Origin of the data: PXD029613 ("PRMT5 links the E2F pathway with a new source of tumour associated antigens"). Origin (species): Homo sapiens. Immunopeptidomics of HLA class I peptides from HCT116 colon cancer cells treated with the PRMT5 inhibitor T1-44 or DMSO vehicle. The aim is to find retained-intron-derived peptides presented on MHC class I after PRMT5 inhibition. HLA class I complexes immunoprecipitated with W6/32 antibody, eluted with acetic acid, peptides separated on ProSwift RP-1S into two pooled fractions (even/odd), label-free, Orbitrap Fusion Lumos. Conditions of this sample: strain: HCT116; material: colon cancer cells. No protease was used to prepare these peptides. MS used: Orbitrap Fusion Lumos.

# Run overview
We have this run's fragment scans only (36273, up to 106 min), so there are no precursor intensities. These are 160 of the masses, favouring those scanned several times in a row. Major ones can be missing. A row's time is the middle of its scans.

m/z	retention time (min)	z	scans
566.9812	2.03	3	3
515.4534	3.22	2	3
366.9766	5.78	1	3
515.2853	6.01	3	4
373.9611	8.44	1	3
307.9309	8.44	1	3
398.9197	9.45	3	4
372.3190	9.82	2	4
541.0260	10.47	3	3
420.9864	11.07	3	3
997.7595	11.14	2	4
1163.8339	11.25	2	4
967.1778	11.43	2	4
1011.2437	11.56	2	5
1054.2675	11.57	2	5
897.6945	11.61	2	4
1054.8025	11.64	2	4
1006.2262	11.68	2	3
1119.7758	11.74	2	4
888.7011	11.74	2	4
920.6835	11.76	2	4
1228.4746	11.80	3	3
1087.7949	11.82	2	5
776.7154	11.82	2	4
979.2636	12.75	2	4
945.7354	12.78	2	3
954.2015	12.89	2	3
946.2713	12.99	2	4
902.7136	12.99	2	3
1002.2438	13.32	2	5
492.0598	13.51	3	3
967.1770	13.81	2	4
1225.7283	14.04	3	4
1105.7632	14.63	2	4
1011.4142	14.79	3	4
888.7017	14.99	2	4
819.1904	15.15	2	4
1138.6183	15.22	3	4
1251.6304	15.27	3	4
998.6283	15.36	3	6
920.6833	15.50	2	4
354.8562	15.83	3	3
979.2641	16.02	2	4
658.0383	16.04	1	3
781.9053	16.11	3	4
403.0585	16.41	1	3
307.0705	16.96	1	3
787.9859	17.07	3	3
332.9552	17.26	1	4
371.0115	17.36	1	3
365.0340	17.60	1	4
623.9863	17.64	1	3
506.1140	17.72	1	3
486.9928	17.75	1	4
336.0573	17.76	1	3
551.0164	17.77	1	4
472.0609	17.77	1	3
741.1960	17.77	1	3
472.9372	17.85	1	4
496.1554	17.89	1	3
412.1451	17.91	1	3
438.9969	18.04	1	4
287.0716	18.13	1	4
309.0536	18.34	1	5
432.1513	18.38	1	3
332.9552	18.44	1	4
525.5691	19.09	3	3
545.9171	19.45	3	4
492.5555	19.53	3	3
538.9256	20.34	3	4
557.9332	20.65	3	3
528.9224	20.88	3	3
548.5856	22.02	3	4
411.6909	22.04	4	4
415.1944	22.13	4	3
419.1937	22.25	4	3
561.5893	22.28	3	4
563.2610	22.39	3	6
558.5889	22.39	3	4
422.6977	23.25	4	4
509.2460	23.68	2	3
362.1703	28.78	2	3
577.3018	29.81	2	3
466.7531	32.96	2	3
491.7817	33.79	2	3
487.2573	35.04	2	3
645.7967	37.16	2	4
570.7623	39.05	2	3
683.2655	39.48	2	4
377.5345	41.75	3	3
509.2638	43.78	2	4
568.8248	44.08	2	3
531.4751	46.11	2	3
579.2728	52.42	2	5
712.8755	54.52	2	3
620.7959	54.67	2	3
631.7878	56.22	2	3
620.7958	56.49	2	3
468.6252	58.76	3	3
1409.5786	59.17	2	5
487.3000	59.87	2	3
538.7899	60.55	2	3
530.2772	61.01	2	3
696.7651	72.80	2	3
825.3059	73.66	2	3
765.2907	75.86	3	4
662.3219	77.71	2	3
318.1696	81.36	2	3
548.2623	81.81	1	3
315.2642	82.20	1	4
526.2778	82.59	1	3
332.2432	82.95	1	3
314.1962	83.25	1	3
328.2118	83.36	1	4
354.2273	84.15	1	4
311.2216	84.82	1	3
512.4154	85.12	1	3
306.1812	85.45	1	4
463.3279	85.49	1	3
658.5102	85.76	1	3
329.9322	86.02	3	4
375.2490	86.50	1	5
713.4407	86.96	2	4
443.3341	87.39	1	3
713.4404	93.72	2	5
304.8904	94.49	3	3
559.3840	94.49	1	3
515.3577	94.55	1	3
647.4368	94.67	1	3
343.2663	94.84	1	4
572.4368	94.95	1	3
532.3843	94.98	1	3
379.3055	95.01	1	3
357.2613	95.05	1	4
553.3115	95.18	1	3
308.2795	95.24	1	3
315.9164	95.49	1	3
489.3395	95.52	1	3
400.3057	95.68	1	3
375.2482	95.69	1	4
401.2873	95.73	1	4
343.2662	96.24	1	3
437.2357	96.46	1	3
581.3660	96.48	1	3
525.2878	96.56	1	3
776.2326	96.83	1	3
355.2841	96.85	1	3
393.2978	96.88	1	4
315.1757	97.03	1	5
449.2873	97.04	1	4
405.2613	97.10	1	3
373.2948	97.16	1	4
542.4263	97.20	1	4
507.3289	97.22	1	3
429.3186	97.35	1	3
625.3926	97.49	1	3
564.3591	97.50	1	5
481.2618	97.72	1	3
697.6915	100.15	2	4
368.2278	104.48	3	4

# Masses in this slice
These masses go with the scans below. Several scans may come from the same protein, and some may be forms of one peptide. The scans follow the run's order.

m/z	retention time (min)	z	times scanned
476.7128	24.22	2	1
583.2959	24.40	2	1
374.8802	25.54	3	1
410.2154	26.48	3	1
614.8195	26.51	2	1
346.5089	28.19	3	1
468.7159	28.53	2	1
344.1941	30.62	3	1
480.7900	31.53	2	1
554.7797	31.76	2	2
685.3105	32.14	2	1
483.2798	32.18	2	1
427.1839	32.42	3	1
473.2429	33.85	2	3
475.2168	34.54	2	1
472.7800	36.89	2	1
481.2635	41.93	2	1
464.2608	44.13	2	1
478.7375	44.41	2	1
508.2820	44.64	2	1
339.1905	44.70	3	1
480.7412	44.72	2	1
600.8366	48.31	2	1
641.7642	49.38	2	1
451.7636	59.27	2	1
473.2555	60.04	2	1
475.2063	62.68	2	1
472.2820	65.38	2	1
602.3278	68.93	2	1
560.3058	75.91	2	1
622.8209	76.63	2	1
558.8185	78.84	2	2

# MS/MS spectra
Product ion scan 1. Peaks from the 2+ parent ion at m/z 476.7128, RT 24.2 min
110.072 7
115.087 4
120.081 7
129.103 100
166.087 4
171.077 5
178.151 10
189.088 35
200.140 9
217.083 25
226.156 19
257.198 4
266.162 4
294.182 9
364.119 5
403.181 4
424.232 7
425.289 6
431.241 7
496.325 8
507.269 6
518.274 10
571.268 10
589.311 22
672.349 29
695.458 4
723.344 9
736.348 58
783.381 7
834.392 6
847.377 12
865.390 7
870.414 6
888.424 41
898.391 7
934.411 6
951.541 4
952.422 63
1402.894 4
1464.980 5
Best hit: SEM[Oxidation]ASHKF
How sure: 0.99
Alternative assignments: none found
Peak labels:
952.422,precursor
736.348,y6
189.088,a2
672.349,y6-CH4SO
217.083,b2
589.311,y5
847.377,y7-H2O
518.274,y4
294.182,y2
723.344,b7-CH4SO
431.241,y3
424.232,internal ASHK
865.390,y7
110.072,imm. H
120.081,imm. F
364.119,b3
166.087,y1

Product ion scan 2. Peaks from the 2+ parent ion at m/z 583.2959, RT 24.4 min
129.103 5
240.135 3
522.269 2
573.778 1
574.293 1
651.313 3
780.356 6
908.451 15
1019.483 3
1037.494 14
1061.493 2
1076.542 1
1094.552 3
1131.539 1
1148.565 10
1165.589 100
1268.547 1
Best hit: KEKEEFREA
How sure: 0.99
Alternative assignments: none found
Peak labels:
1165.589,precursor
908.451,y7
1037.494,y8
780.356,y6
240.135,b2-H2O
651.313,y5
1019.483,y8-H2O
522.269,y4
574.293,precursor-H2O²⁺
1076.542,b8

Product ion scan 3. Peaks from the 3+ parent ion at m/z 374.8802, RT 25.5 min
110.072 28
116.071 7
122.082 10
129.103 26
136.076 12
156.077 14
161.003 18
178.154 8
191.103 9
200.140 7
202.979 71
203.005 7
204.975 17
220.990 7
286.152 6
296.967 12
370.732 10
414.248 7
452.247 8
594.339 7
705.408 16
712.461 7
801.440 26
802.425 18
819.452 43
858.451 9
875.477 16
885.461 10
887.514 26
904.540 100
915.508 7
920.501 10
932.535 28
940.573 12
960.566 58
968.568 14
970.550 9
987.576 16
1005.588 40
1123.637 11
Best hit: REKYKNITA
How sure: 0.99
Alternative assignments: none found
Peak labels:
904.540,a7
819.452,b6
932.535,b7
801.440,b6-H2O
802.425,b6-NH3
705.408,b5
136.076,imm. Y
191.103,y2
915.508,b7-NH3
414.248,b3
286.152,b2

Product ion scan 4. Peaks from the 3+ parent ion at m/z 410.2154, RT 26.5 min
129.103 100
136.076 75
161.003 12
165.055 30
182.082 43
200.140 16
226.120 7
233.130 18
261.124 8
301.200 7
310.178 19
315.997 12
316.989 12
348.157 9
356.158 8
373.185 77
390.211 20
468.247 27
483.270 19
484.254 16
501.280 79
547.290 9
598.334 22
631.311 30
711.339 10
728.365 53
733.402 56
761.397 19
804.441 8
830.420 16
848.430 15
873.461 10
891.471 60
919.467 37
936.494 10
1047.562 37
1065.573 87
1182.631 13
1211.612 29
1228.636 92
Best hit: RTDKPYSAKY
How sure: 0.99
Alternative assignments: none found
Peak labels:
1228.636,precursor
501.280,b4
373.185,b3
136.076,imm. Y
891.471,a8
733.402,a6
728.365,y6
182.082,y1
1047.562,b9
919.467,b8
631.311,y5
468.247,y4
598.334,b5
483.270,b4-H2O
761.397,b6
310.178,y2
233.130,internal PY-CO
484.254,b4-NH3
200.140,internal AK
830.420,b7-H2O
848.430,b7
711.339,y6-NH3
348.157,internal PYS
547.290,internal PYSAK
261.124,internal PY
356.158,b3-NH3

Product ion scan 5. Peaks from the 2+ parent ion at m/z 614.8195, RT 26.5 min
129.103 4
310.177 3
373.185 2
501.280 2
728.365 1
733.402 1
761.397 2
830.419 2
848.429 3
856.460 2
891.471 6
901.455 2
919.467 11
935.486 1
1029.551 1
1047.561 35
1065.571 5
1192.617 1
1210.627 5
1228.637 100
The same neutral mass as scan 4, at another charge and at about the same time. The peaks in common include that scan's b3, b4, b6, b7, b8, b9, y2 and y6.
Best hit: RTDKPYSAKY
How sure: 0.99
Alternative assignments: none found
Peak labels:
1228.637,precursor
1047.561,b9
919.467,b8
891.471,a8
310.177,y2
848.429,b7
761.397,b6
373.185,b3
501.280,b4
901.455,b8-H2O
856.460,y7
830.419,b7-H2O
733.402,a6
1029.551,b9-H2O
728.365,y6

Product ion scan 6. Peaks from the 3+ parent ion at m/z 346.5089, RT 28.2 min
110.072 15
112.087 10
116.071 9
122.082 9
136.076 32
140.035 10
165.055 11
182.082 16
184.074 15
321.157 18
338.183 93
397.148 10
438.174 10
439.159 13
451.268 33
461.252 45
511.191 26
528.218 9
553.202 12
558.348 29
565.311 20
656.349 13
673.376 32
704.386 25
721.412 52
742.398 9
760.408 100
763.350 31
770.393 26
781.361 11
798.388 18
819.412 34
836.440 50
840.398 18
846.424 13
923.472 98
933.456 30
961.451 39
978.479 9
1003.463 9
Best hit: NSDRNIRY
How sure: 0.99
Alternative assignments: none found
Peak labels:
923.472,y7
338.183,y2
721.412,y5
836.440,y6
819.412,y6-NH3
451.268,y3
136.076,imm. Y
704.386,y5-NH3
565.311,y4
321.157,y2-NH3
182.082,y1
184.074,b2-H2O
112.087,imm. R-NH3

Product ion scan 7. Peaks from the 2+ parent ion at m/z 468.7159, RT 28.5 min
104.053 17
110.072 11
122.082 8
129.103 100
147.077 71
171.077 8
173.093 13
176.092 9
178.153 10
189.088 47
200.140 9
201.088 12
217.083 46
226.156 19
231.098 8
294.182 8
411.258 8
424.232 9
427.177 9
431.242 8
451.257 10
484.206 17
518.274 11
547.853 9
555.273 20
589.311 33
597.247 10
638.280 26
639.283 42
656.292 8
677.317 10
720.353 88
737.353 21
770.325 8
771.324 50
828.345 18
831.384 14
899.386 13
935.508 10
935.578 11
Compared with scan 1, this peptide measures about 15.99 Da lighter. Recurring here: that scan's b2, y2, y3, y4 and y5. Shifted by that mass: that scan's y6 to 720.353.
Best hit: SEMASHKF
How sure: 0.99
Alternative assignments: none found
Peak labels:
720.353,y6
189.088,a2
217.083,b2
589.311,y5
104.053,imm. M
831.384,y7-H2O
110.072,imm. H
518.274,y4
427.177,internal MASH
424.232,internal ASHK
431.242,y3
294.182,y2

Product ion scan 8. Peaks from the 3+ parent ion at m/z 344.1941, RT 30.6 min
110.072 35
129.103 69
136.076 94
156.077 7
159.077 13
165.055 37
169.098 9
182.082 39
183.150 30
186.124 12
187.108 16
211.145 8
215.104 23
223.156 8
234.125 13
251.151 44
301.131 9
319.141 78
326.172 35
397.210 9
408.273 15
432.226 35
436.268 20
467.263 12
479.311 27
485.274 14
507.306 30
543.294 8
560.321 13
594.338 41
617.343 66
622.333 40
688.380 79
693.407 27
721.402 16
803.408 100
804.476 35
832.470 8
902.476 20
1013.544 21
Best hit: KVDAGKLHY
How sure: 0.99
Alternative assignments: none found
Peak labels:
803.408,y7
136.076,imm. Y
688.380,y6
319.141,y2
617.343,y5
251.151,internal LH
182.082,y1
326.172,b3-NH3
110.072,imm. H
432.226,y3
215.104,internal VD
436.268,internal GKLH
902.476,y8
187.108,internal VD-CO
560.321,y4
186.124,internal GK
397.210,b4-NH3
301.131,y2-H2O
223.156,internal LH-CO
543.294,y4-NH3
211.145,b2-NH3
832.470,b8-NH3

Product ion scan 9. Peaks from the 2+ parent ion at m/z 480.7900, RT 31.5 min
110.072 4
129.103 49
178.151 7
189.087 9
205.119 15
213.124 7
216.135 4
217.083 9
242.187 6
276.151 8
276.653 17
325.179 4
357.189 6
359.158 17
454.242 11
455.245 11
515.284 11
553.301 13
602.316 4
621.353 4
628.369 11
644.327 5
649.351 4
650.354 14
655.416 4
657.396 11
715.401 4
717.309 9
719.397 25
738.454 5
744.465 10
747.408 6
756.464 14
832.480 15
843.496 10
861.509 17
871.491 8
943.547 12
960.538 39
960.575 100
Best hit: KLAESKVSV
How sure: 0.99
Alternative assignments: none found
Peak labels:
960.575,precursor
719.397,y7
832.480,y8
205.119,y2
756.464,b7
657.396,b6
843.496,b8
213.124,b4-NH3²⁺
242.187,b2
738.454,b7-H2O

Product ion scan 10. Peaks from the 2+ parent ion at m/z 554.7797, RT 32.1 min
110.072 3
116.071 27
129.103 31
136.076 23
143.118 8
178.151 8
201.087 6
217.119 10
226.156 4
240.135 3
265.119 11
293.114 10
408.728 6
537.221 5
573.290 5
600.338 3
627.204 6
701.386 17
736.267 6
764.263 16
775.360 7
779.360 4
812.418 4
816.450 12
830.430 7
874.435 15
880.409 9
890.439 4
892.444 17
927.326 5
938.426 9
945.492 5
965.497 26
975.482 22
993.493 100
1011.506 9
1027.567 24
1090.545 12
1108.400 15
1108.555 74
Best hit: YEKDDKLTP
How sure: 0.99
Alternative assignments: none found
Peak labels:
993.493,b8
1108.555,precursor
116.071,y1
965.497,a8
136.076,imm. Y
975.482,b8-H2O
892.444,b7
874.435,b7-H2O
816.450,y7
265.119,a2
293.114,b2
217.119,y2
408.728,y7²⁺
945.492,y8
779.360,b6

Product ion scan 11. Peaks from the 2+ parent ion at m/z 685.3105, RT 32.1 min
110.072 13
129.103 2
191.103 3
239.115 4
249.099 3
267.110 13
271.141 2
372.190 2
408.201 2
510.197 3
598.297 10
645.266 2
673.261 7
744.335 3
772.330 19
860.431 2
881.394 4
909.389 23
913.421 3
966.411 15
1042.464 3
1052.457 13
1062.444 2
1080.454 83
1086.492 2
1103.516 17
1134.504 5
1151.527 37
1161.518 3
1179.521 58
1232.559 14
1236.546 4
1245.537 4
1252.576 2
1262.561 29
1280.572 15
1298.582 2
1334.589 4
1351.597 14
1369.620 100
Best hit: HENEYVHGNVTA
How sure: 0.99
Alternative assignments: none found
Peak labels:
1369.620,precursor
1080.454,b9
1179.521,b10
1151.527,a10
1262.561,b11-H2O
909.389,b7
772.330,b6
1103.516,y10
966.411,b8
1280.572,b11
1232.559,y11
110.072,imm. H
1052.457,a9
267.110,b2
598.297,y6
673.261,b5
239.115,a2
881.394,a7
510.197,b4
744.335,a6
191.103,y2
1161.518,b10-H2O
249.099,b2-H2O
1062.444,b9-H2O
408.201,internal VHGN
271.141,internal GNV
1086.492,y10-NH3
372.190,internal GNVT
860.431,y8
1252.576,a11
645.266,a5

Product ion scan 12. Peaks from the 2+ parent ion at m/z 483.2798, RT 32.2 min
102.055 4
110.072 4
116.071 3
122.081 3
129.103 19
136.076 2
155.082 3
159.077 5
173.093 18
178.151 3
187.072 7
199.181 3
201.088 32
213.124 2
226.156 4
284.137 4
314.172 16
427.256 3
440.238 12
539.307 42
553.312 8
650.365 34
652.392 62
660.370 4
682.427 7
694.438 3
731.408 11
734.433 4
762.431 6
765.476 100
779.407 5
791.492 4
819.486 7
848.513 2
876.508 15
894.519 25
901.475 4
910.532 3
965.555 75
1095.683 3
Best hit: AELLVRHGA
How sure: 0.99
Alternative assignments: none found
Peak labels:
765.476,y7
965.555,precursor
652.392,y6
539.307,y5
201.088,b2
894.519,y8
173.093,a2
314.172,b3
876.508,b8
440.238,y4
682.427,b6
819.486,b7
110.072,imm. H
284.137,y3
102.055,imm. E
791.492,a7
427.256,b4
848.513,a8

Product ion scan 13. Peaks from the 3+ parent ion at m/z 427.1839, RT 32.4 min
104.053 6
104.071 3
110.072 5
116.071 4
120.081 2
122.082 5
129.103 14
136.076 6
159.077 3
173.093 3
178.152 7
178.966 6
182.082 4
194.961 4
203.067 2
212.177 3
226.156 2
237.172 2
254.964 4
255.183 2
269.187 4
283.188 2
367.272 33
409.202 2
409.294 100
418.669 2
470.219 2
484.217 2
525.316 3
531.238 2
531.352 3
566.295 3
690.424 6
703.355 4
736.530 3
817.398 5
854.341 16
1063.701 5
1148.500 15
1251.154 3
Best hit: MSDENHRDIY
How sure: 0.99
Alternative assignments: none found
Peak labels:
1148.500,y9
104.053,imm. M
136.076,imm. Y
110.072,imm. H
817.398,y6
182.082,y1
703.355,y5
566.295,y4
409.202,y6²⁺
531.238,y8²⁺

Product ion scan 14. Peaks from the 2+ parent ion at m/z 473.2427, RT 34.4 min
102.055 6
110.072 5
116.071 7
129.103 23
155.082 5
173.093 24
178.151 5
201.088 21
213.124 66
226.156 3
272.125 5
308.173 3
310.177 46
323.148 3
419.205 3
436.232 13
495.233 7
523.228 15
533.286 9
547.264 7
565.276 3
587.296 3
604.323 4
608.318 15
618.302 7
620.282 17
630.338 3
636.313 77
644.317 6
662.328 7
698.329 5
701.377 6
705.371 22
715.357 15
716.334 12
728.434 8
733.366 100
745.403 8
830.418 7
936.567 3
Best hit: AEQGHLPPP
How sure: 0.95
Alternative assignments: none found
Peak labels:
733.366,b7
636.313,b6
213.124,y2
310.177,y3
173.093,a2
705.371,a7
201.088,b2
608.318,a6
523.228,b5
715.357,b7-H2O
436.232,internal QGHL
716.334,b7-NH3
745.403,y7
830.418,b8
495.233,a5
618.302,b6-H2O
116.071,y1
102.055,imm. E
110.072,imm. H
308.173,internal GHL
323.148,internal QGH

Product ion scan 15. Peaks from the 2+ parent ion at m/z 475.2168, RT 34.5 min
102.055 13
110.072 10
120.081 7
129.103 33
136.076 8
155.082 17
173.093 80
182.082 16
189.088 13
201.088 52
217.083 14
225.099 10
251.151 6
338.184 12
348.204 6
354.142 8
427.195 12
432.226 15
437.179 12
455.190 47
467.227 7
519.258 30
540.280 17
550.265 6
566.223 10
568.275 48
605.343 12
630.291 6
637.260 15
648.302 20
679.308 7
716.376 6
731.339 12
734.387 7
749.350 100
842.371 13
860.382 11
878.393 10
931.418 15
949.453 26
Best hit: AETESHIY
How sure: 0.99
Alternative assignments: none found
Peak labels:
749.350,y6
173.093,a2
201.088,b2
455.190,internal TESH
519.258,y4
648.302,y5
182.082,y1
637.260,b6-H2O
432.226,y3
217.083,internal ES
102.055,imm. E
189.088,internal ES-CO
731.339,y6-H2O
338.184,internal SHI
860.382,y7-H2O
225.099,internal SH
110.072,imm. H
878.393,y7
136.076,imm. Y
354.142,internal ESH
467.227,internal ESHI
630.291,y5-H2O
251.151,internal HI

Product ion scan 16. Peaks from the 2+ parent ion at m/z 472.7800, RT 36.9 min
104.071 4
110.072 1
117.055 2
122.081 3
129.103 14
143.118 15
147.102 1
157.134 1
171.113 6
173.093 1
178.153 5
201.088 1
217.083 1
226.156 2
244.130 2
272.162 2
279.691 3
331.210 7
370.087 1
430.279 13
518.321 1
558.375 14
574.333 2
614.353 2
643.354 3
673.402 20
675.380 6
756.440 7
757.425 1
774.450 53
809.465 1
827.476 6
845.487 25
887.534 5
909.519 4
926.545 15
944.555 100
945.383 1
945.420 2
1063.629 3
Best hit: GLTDKVGRV
How sure: 0.99
Alternative assignments: none found
Peak labels:
944.555,precursor
774.450,y7
673.402,y6
143.118,a2
558.375,y5
430.279,y4
331.210,y3
756.440,y7-H2O
827.476,b8
171.113,b2
887.534,y8
279.691,y5²⁺
272.162,b3
614.353,b6
244.130,internal DK
217.083,internal TD
757.425,y7-NH3
809.465,b8-H2O

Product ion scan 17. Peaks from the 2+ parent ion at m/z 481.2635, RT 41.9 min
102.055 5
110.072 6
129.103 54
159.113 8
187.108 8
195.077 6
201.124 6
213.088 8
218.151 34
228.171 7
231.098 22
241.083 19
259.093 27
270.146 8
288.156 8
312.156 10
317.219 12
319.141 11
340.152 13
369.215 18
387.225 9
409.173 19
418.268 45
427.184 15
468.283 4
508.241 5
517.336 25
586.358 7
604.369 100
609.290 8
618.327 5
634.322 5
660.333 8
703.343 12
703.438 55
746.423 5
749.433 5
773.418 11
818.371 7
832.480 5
Best hit: EEVSVTVKA
How sure: 0.99
Alternative assignments: none found
Peak labels:
604.369,y6
703.438,y7
418.268,y4
218.151,y2
259.093,b2
517.336,y5
231.098,a2
241.083,b2-H2O
427.184,b4-H2O
340.152,b3-H2O
317.219,y3
387.225,internal VSVT
159.113,internal VS-CO
288.156,internal SVT
187.108,internal VS
270.146,internal SVT-H2O
586.358,y6-H2O
228.171,internal VK
201.124,y2-NH3
832.480,y8
102.055,a1

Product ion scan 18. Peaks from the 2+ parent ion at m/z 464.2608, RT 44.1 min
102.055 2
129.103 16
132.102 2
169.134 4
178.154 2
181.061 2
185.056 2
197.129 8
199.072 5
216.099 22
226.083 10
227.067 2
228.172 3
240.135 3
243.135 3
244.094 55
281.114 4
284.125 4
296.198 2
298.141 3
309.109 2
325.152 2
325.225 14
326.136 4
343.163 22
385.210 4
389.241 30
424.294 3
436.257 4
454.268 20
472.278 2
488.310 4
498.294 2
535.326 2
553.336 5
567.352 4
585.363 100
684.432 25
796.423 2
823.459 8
Best hit: NEVPVKEL
How sure: 0.99
Alternative assignments: none found
Peak labels:
585.363,y5
244.094,b2
389.241,y3
684.432,y6
343.163,b3
216.099,a2
454.268,internal PVKE
325.225,internal PVK
226.083,b2-H2O
197.129,internal VP
488.310,y4
326.136,b3-NH3
567.352,y5-H2O
169.134,internal VP-CO
424.294,internal VPVK
228.172,internal VK
243.135,y2-H2O
102.055,imm. E
796.423,b7
325.152,b3-H2O
296.198,internal VPV
227.067,b2-NH3
132.102,y1

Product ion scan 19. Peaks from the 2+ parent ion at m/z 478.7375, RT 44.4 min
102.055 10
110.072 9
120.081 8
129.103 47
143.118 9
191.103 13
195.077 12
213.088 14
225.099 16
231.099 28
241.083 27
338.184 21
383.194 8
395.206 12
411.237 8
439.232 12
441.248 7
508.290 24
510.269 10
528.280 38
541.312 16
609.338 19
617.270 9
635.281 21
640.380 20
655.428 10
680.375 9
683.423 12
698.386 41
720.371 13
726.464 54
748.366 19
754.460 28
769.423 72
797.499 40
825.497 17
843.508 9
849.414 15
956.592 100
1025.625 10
Best hit: EEGLSHLTA
How sure: 0.99
Alternative assignments: none found
Peak labels:
698.386,y7
528.280,y5
231.099,a2
241.083,b2-H2O
338.184,internal LSH
635.281,b6-H2O
748.366,b7-H2O
849.414,b8-H2O
191.103,y2
439.232,internal SHLT
395.206,internal GLSH
510.269,y5-H2O
102.055,a1
680.375,y7-H2O
110.072,imm. H
441.248,y4

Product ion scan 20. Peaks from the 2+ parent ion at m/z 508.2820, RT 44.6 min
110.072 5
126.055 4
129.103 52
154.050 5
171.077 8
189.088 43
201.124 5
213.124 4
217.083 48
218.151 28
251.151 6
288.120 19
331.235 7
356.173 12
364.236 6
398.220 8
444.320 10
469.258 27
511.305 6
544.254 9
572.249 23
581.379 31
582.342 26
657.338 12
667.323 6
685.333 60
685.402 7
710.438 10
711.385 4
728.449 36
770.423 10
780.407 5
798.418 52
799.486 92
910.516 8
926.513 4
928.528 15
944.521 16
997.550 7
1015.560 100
Best hit: SEAFHLIKA
How sure: 0.99
Alternative assignments: none found
Peak labels:
1015.560,precursor
799.486,y7
685.333,b6
798.418,b7
217.083,b2
189.088,a2
728.449,y6
581.379,y5
218.151,y2
469.258,internal AFHL
572.249,b5
288.120,b3
928.528,y8
356.173,internal AFH
657.338,a6
770.423,a7
444.320,y4
544.254,a5
398.220,internal FHL
910.516,y8-H2O
331.235,y3
251.151,internal HL
511.305,internal FHLI
364.236,internal HLI
667.323,b6-H2O
201.124,y2-NH3
780.407,b7-H2O
110.072,imm. H
926.513,b8

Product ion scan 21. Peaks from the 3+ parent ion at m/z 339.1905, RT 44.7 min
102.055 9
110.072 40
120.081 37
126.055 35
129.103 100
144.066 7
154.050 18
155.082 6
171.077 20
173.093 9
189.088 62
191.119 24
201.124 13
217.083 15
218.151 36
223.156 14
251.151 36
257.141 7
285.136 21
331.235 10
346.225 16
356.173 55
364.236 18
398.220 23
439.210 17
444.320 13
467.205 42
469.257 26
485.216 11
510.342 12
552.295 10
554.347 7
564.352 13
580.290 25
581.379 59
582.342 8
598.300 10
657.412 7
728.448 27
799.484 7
Same neutral mass as scan 20, in a different charge state and at about the same time. Shared peaks include that scan's b2, y2, y3, y4, y5, y6 and y7.
Best hit: SEAFHLIKA
How sure: 0.99
Alternative assignments: none found
Peak labels:
189.088,a2
581.379,y5
356.173,internal AFH
110.072,imm. H
120.081,imm. F
218.151,y2
728.448,y6
469.257,internal AFHL
398.220,internal FHL
364.236,internal HLI
217.083,b2
201.124,y2-NH3
444.320,y4
564.352,y5-NH3
485.216,internal EAFH
331.235,y3
102.055,imm. E
799.484,y7

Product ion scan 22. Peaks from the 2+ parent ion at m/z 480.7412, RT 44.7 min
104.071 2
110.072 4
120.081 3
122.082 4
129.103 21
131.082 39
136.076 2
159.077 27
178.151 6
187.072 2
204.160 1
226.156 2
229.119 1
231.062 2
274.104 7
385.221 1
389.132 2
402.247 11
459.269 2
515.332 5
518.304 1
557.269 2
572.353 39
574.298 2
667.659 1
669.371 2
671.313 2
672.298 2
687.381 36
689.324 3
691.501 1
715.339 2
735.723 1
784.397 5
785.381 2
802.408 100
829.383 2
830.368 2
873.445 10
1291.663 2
Best hit: SADDGIRNL
How sure: 0.99
Alternative assignments: none found
Peak labels:
802.408,y7
572.353,y5
131.082,a2
687.381,y6
159.077,b2
402.247,y3
873.445,y8
274.104,b3
784.397,y7-H2O
515.332,y4
829.383,b8
715.339,b7
785.381,y7-NH3
389.132,b4
187.072,internal AD
231.062,internal DD
669.371,y6-H2O
385.221,y3-NH3
229.119,y2-NH3

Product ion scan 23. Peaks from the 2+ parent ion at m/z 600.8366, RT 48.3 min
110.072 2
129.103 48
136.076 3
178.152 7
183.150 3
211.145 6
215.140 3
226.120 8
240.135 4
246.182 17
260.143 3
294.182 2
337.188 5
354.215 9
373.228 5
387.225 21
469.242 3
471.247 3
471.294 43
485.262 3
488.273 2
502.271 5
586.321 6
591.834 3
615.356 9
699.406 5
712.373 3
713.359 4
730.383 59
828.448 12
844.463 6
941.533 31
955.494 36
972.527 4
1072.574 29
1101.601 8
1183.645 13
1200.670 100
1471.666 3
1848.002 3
Best hit: KMLEIDPQKV
How sure: 0.99
Alternative assignments: none found
Peak labels:
1200.670,precursor
730.383,b6
471.294,y4
955.494,b8
941.533,y8
1072.574,y9
246.182,y2
828.448,y7
615.356,b5
354.215,internal PQK
226.120,internal PQ
586.321,y5
502.271,b4
373.228,b3
699.406,y6
713.359,b6-NH3
260.143,b2
712.373,b6-H2O
469.242,b8-H2O²⁺
591.834,precursor-H2O²⁺
471.247,internal LEID

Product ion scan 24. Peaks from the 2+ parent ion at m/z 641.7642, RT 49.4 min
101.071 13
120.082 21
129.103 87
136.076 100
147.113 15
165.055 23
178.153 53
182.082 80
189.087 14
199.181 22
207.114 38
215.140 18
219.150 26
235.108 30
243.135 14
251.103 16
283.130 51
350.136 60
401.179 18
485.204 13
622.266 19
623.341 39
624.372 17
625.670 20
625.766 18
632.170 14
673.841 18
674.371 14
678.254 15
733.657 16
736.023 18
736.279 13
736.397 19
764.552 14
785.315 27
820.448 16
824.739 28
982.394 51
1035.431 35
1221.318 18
Best hit: YADYSGQQSTY
How sure: 0.99
Alternative assignments: none found
Peak labels:
136.076,imm. Y
182.082,y1
350.136,b3
982.394,b9-H2O
283.130,y2
207.114,a2
235.108,b2
785.315,b7
401.179,internal SGQQ
101.071,imm. Q

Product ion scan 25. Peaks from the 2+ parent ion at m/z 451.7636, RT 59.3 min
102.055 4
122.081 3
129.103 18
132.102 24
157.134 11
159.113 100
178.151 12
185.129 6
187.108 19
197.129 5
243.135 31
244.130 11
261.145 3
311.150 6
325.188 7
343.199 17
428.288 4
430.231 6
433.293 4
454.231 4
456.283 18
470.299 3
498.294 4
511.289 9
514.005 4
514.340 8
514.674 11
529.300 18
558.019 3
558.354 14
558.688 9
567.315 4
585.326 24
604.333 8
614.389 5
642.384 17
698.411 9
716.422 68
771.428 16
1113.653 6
Best hit: SVDKVLEL
How sure: 0.70
Alternative assignments: DKVSVLEL (0.30)
Another sequence also explains some of the peaks.
Peak labels (first sequence):
159.113,a2
716.422,y6
243.135,y2-H2O
132.102,y1
187.108,b2
529.300,b5
456.283,internal DKVL
343.199,internal VDK
642.384,b6
771.428,b7
244.130,internal DK
511.289,b5-H2O
698.411,y6-H2O
430.231,b4
614.389,a6
102.055,imm. E
261.145,y2
470.299,internal KVLE

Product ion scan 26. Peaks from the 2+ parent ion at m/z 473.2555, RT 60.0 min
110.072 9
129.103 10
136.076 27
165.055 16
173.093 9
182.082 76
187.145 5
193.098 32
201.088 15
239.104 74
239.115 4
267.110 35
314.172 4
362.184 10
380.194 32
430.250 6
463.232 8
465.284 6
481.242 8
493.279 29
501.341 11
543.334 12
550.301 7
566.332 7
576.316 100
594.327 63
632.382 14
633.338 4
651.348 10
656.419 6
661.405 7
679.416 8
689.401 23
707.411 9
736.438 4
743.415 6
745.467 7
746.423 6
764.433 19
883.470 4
Best hit: HEIITIGY
How sure: 0.99
Alternative assignments: none found
Peak labels:
576.316,b5-H2O
182.082,y1
239.104,y2
594.327,b5
267.110,b2
380.194,b3
493.279,b4
136.076,imm. Y
689.401,b6-H2O
764.433,b7
362.184,b3-H2O
707.411,b6
110.072,imm. H
679.416,a6
566.332,a5
746.423,b7-H2O
465.284,a4
239.115,a2
736.438,a7

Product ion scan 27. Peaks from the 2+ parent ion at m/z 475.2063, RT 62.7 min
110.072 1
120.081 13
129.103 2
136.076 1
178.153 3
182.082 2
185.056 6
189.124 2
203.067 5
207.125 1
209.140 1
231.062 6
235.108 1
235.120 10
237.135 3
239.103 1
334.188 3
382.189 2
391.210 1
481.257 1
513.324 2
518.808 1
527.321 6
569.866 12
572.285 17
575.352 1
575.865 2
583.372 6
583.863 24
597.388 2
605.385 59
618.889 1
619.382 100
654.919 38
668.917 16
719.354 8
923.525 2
Best hit: DDFPHVGY
How sure: 0.99
Alternative assignments: none found
Peak labels:
572.285,y5
120.081,imm. F
719.354,y6
231.062,b2
203.067,a2
182.082,y1
239.103,y2
136.076,imm. Y
110.072,imm. H

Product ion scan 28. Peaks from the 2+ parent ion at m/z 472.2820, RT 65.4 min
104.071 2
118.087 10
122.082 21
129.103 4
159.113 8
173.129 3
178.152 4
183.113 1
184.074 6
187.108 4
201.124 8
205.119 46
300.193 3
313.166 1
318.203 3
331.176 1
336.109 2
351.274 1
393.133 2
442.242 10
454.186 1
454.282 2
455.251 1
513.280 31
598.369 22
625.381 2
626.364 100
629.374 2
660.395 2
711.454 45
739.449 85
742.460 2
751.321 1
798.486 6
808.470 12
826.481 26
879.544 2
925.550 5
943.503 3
Best hit: RLGDAILSV
How sure: 0.98
Alternative assignments: none found
Peak labels:
626.364,b6
739.449,b7
205.119,y2
711.454,a7
513.280,b5
826.481,b8
598.369,a6
808.470,b8-H2O
442.242,b4
118.087,y1
201.124,internal LS
798.486,a8
187.108,y2-H2O
300.193,y3-H2O
173.129,internal LS-CO
318.203,y3
183.113,internal LS-H2O

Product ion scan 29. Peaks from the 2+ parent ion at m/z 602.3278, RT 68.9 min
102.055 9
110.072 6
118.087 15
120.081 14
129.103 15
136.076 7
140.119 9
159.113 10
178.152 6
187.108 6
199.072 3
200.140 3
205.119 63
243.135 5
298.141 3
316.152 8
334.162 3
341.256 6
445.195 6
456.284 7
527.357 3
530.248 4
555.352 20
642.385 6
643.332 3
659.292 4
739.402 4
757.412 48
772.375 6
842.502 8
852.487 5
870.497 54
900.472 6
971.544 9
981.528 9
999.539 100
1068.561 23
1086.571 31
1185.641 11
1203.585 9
Best hit: KVLDVSDLESV
How sure: 0.99
Alternative assignments: none found
Peak labels:
999.539,b9
205.119,y2
870.497,b8
757.412,b7
1086.571,b10
1068.561,b10-H2O
555.352,b5
118.087,y1
981.528,b9-H2O
971.544,a9
102.055,imm. E
316.152,y3-H2O
842.502,a8
456.284,b4
642.385,b6
187.108,y2-H2O
445.195,internal SDLE
341.256,b3
852.487,b8-H2O
243.135,internal LE
739.402,b7-H2O
334.162,y3
527.357,a5

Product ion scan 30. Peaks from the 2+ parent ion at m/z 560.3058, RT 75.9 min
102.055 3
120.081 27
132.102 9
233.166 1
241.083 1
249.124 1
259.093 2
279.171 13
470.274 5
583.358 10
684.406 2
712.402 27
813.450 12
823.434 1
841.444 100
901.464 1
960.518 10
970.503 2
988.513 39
Best hit: RLAELEEFI
How sure: 0.99
Alternative assignments: none found
Peak labels:
841.444,b7
988.513,b8
120.081,imm. F
712.402,b6
279.171,y2
813.450,a7
960.518,a8
583.358,b5
132.102,y1
470.274,b4
102.055,imm. E
684.406,a6
259.093,internal EE
970.503,b8-H2O
823.434,b7-H2O
241.083,internal EE-H2O

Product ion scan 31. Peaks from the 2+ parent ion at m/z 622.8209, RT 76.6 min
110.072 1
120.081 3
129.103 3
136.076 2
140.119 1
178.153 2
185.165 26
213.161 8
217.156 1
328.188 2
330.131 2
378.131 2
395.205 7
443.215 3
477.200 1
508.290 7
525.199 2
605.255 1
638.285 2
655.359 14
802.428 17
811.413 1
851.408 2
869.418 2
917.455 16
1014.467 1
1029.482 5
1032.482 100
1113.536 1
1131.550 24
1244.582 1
Best hit: IVDDFFIGRY
How sure: 0.99
Alternative assignments: none found
Peak labels:
1032.482,y8
185.165,a2
1131.550,y9
802.428,y6
917.455,y7
655.359,y5
213.161,b2
395.205,y3
508.290,y4
120.081,imm. F
443.215,b4
328.188,b3
378.131,internal DDF
330.131,internal VDD
525.199,internal DDFF
136.076,imm. Y
1014.467,y8-H2O
1113.536,y9-H2O
477.200,internal VDDF

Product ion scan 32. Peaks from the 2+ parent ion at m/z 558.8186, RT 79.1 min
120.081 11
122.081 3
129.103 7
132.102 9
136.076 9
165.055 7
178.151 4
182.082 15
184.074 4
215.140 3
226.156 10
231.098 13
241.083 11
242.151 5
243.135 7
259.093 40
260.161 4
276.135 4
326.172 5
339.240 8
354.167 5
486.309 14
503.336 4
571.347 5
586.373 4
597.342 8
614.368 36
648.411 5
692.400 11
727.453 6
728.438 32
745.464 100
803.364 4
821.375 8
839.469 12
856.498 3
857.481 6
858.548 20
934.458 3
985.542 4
Best hit: EEIPKIFQI
How sure: 0.99
Alternative assignments: none found
Peak labels:
745.464,y6
259.093,b2
614.368,internal PKIFQ
728.438,y6-NH3
858.548,y7
486.309,internal PKIF
231.098,a2
839.469,b7-H2O
692.400,b6-H2O
241.083,b2-H2O
120.081,imm. F
226.156,internal PK
132.102,y1
339.240,internal IPK
243.135,y2-NH3
857.481,b7
242.151,y2-H2O
354.167,b3-H2O
648.411,y5
985.542,b8
276.135,internal FQ
260.161,y2

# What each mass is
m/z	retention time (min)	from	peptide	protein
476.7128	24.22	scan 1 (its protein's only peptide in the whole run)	SEM[Oxidation]ASHKF	PDE4A (rests on one peptide)
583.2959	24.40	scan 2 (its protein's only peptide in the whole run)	KEKEEFREA	MARK2 (rests on one peptide)
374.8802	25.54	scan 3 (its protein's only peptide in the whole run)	REKYKNITA	CNTLN (rests on one peptide)
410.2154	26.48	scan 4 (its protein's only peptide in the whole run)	RTDKPYSAKY	CLDN4 (rests on one peptide)
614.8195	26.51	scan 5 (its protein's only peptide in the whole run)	RTDKPYSAKY	CLDN4 (rests on one peptide)
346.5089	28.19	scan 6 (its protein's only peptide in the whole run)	NSDRNIRY	AP1G2 (rests on one peptide)
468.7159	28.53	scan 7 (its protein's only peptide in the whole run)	SEMASHKF	PDE4A (rests on one peptide)
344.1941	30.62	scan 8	KVDAGKLHY	GTF3C1
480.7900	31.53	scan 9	KLAESKVSV	SCAF11
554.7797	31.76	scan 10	YEKDDKLTP	EZR
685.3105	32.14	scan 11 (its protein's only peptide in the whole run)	HENEYVHGNVTA	VRK3 (rests on one peptide)
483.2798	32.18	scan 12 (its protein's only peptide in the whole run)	AELLVRHGA	TNKS (rests on one peptide)
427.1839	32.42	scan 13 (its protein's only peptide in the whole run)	MSDENHRDIY	DCAF15 (rests on one peptide)
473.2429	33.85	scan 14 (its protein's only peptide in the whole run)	AEQGHLPPP	NEDD4L (rests on one peptide)
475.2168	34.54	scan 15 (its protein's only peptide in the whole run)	AETESHIY	CYB561D2 (rests on one peptide)
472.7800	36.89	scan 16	GLTDKVGRV	POLR1A
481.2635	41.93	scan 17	EEVSVTVKA	CLTC
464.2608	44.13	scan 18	NEVPVKEL	LRRC59
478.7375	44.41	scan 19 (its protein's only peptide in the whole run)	EEGLSHLTA	CLNS1A (rests on one peptide)
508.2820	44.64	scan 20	SEAFHLIKA	GOLGA1
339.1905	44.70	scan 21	SEAFHLIKA	GOLGA1
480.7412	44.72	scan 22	SADDGIRNL	SNTB2
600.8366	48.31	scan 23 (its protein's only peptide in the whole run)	KMLEIDPQKV	ACAT1 (rests on one peptide)
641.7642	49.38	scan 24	YADYSGQQSTY	HNRNPDL
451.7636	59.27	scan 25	SVDKVLEL (uncertain)	HNRNPDL, if the peptide is right
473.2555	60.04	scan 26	HEIITIGY	CDS1 (or a close relative)
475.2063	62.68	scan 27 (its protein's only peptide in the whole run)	DDFPHVGY	BOP1 (rests on one peptide)
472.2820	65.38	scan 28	RLGDAILSV	SNTB2
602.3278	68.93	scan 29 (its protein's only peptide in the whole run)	KVLDVSDLESV	SSH3 (rests on one peptide)
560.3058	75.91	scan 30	RLAELEEFI	CLTC
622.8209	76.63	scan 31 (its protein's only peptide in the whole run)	IVDDFFIGRY	TMEM218 (rests on one peptide)
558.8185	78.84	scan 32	EEIPKIFQI	ROCK1

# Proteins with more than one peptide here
- Scans 17 and 30: 2 peptides of Clathrin heavy chain 1 (CLTC, Q00610). These scans cover residues 986-994 and 1182-1190 of its 1675 residues.
- Scans 22 and 28: 2 peptides of Beta-2-syntrophin (SNTB2, Q13425). These scans cover residues 158-166 and 491-499 of its 540 residues.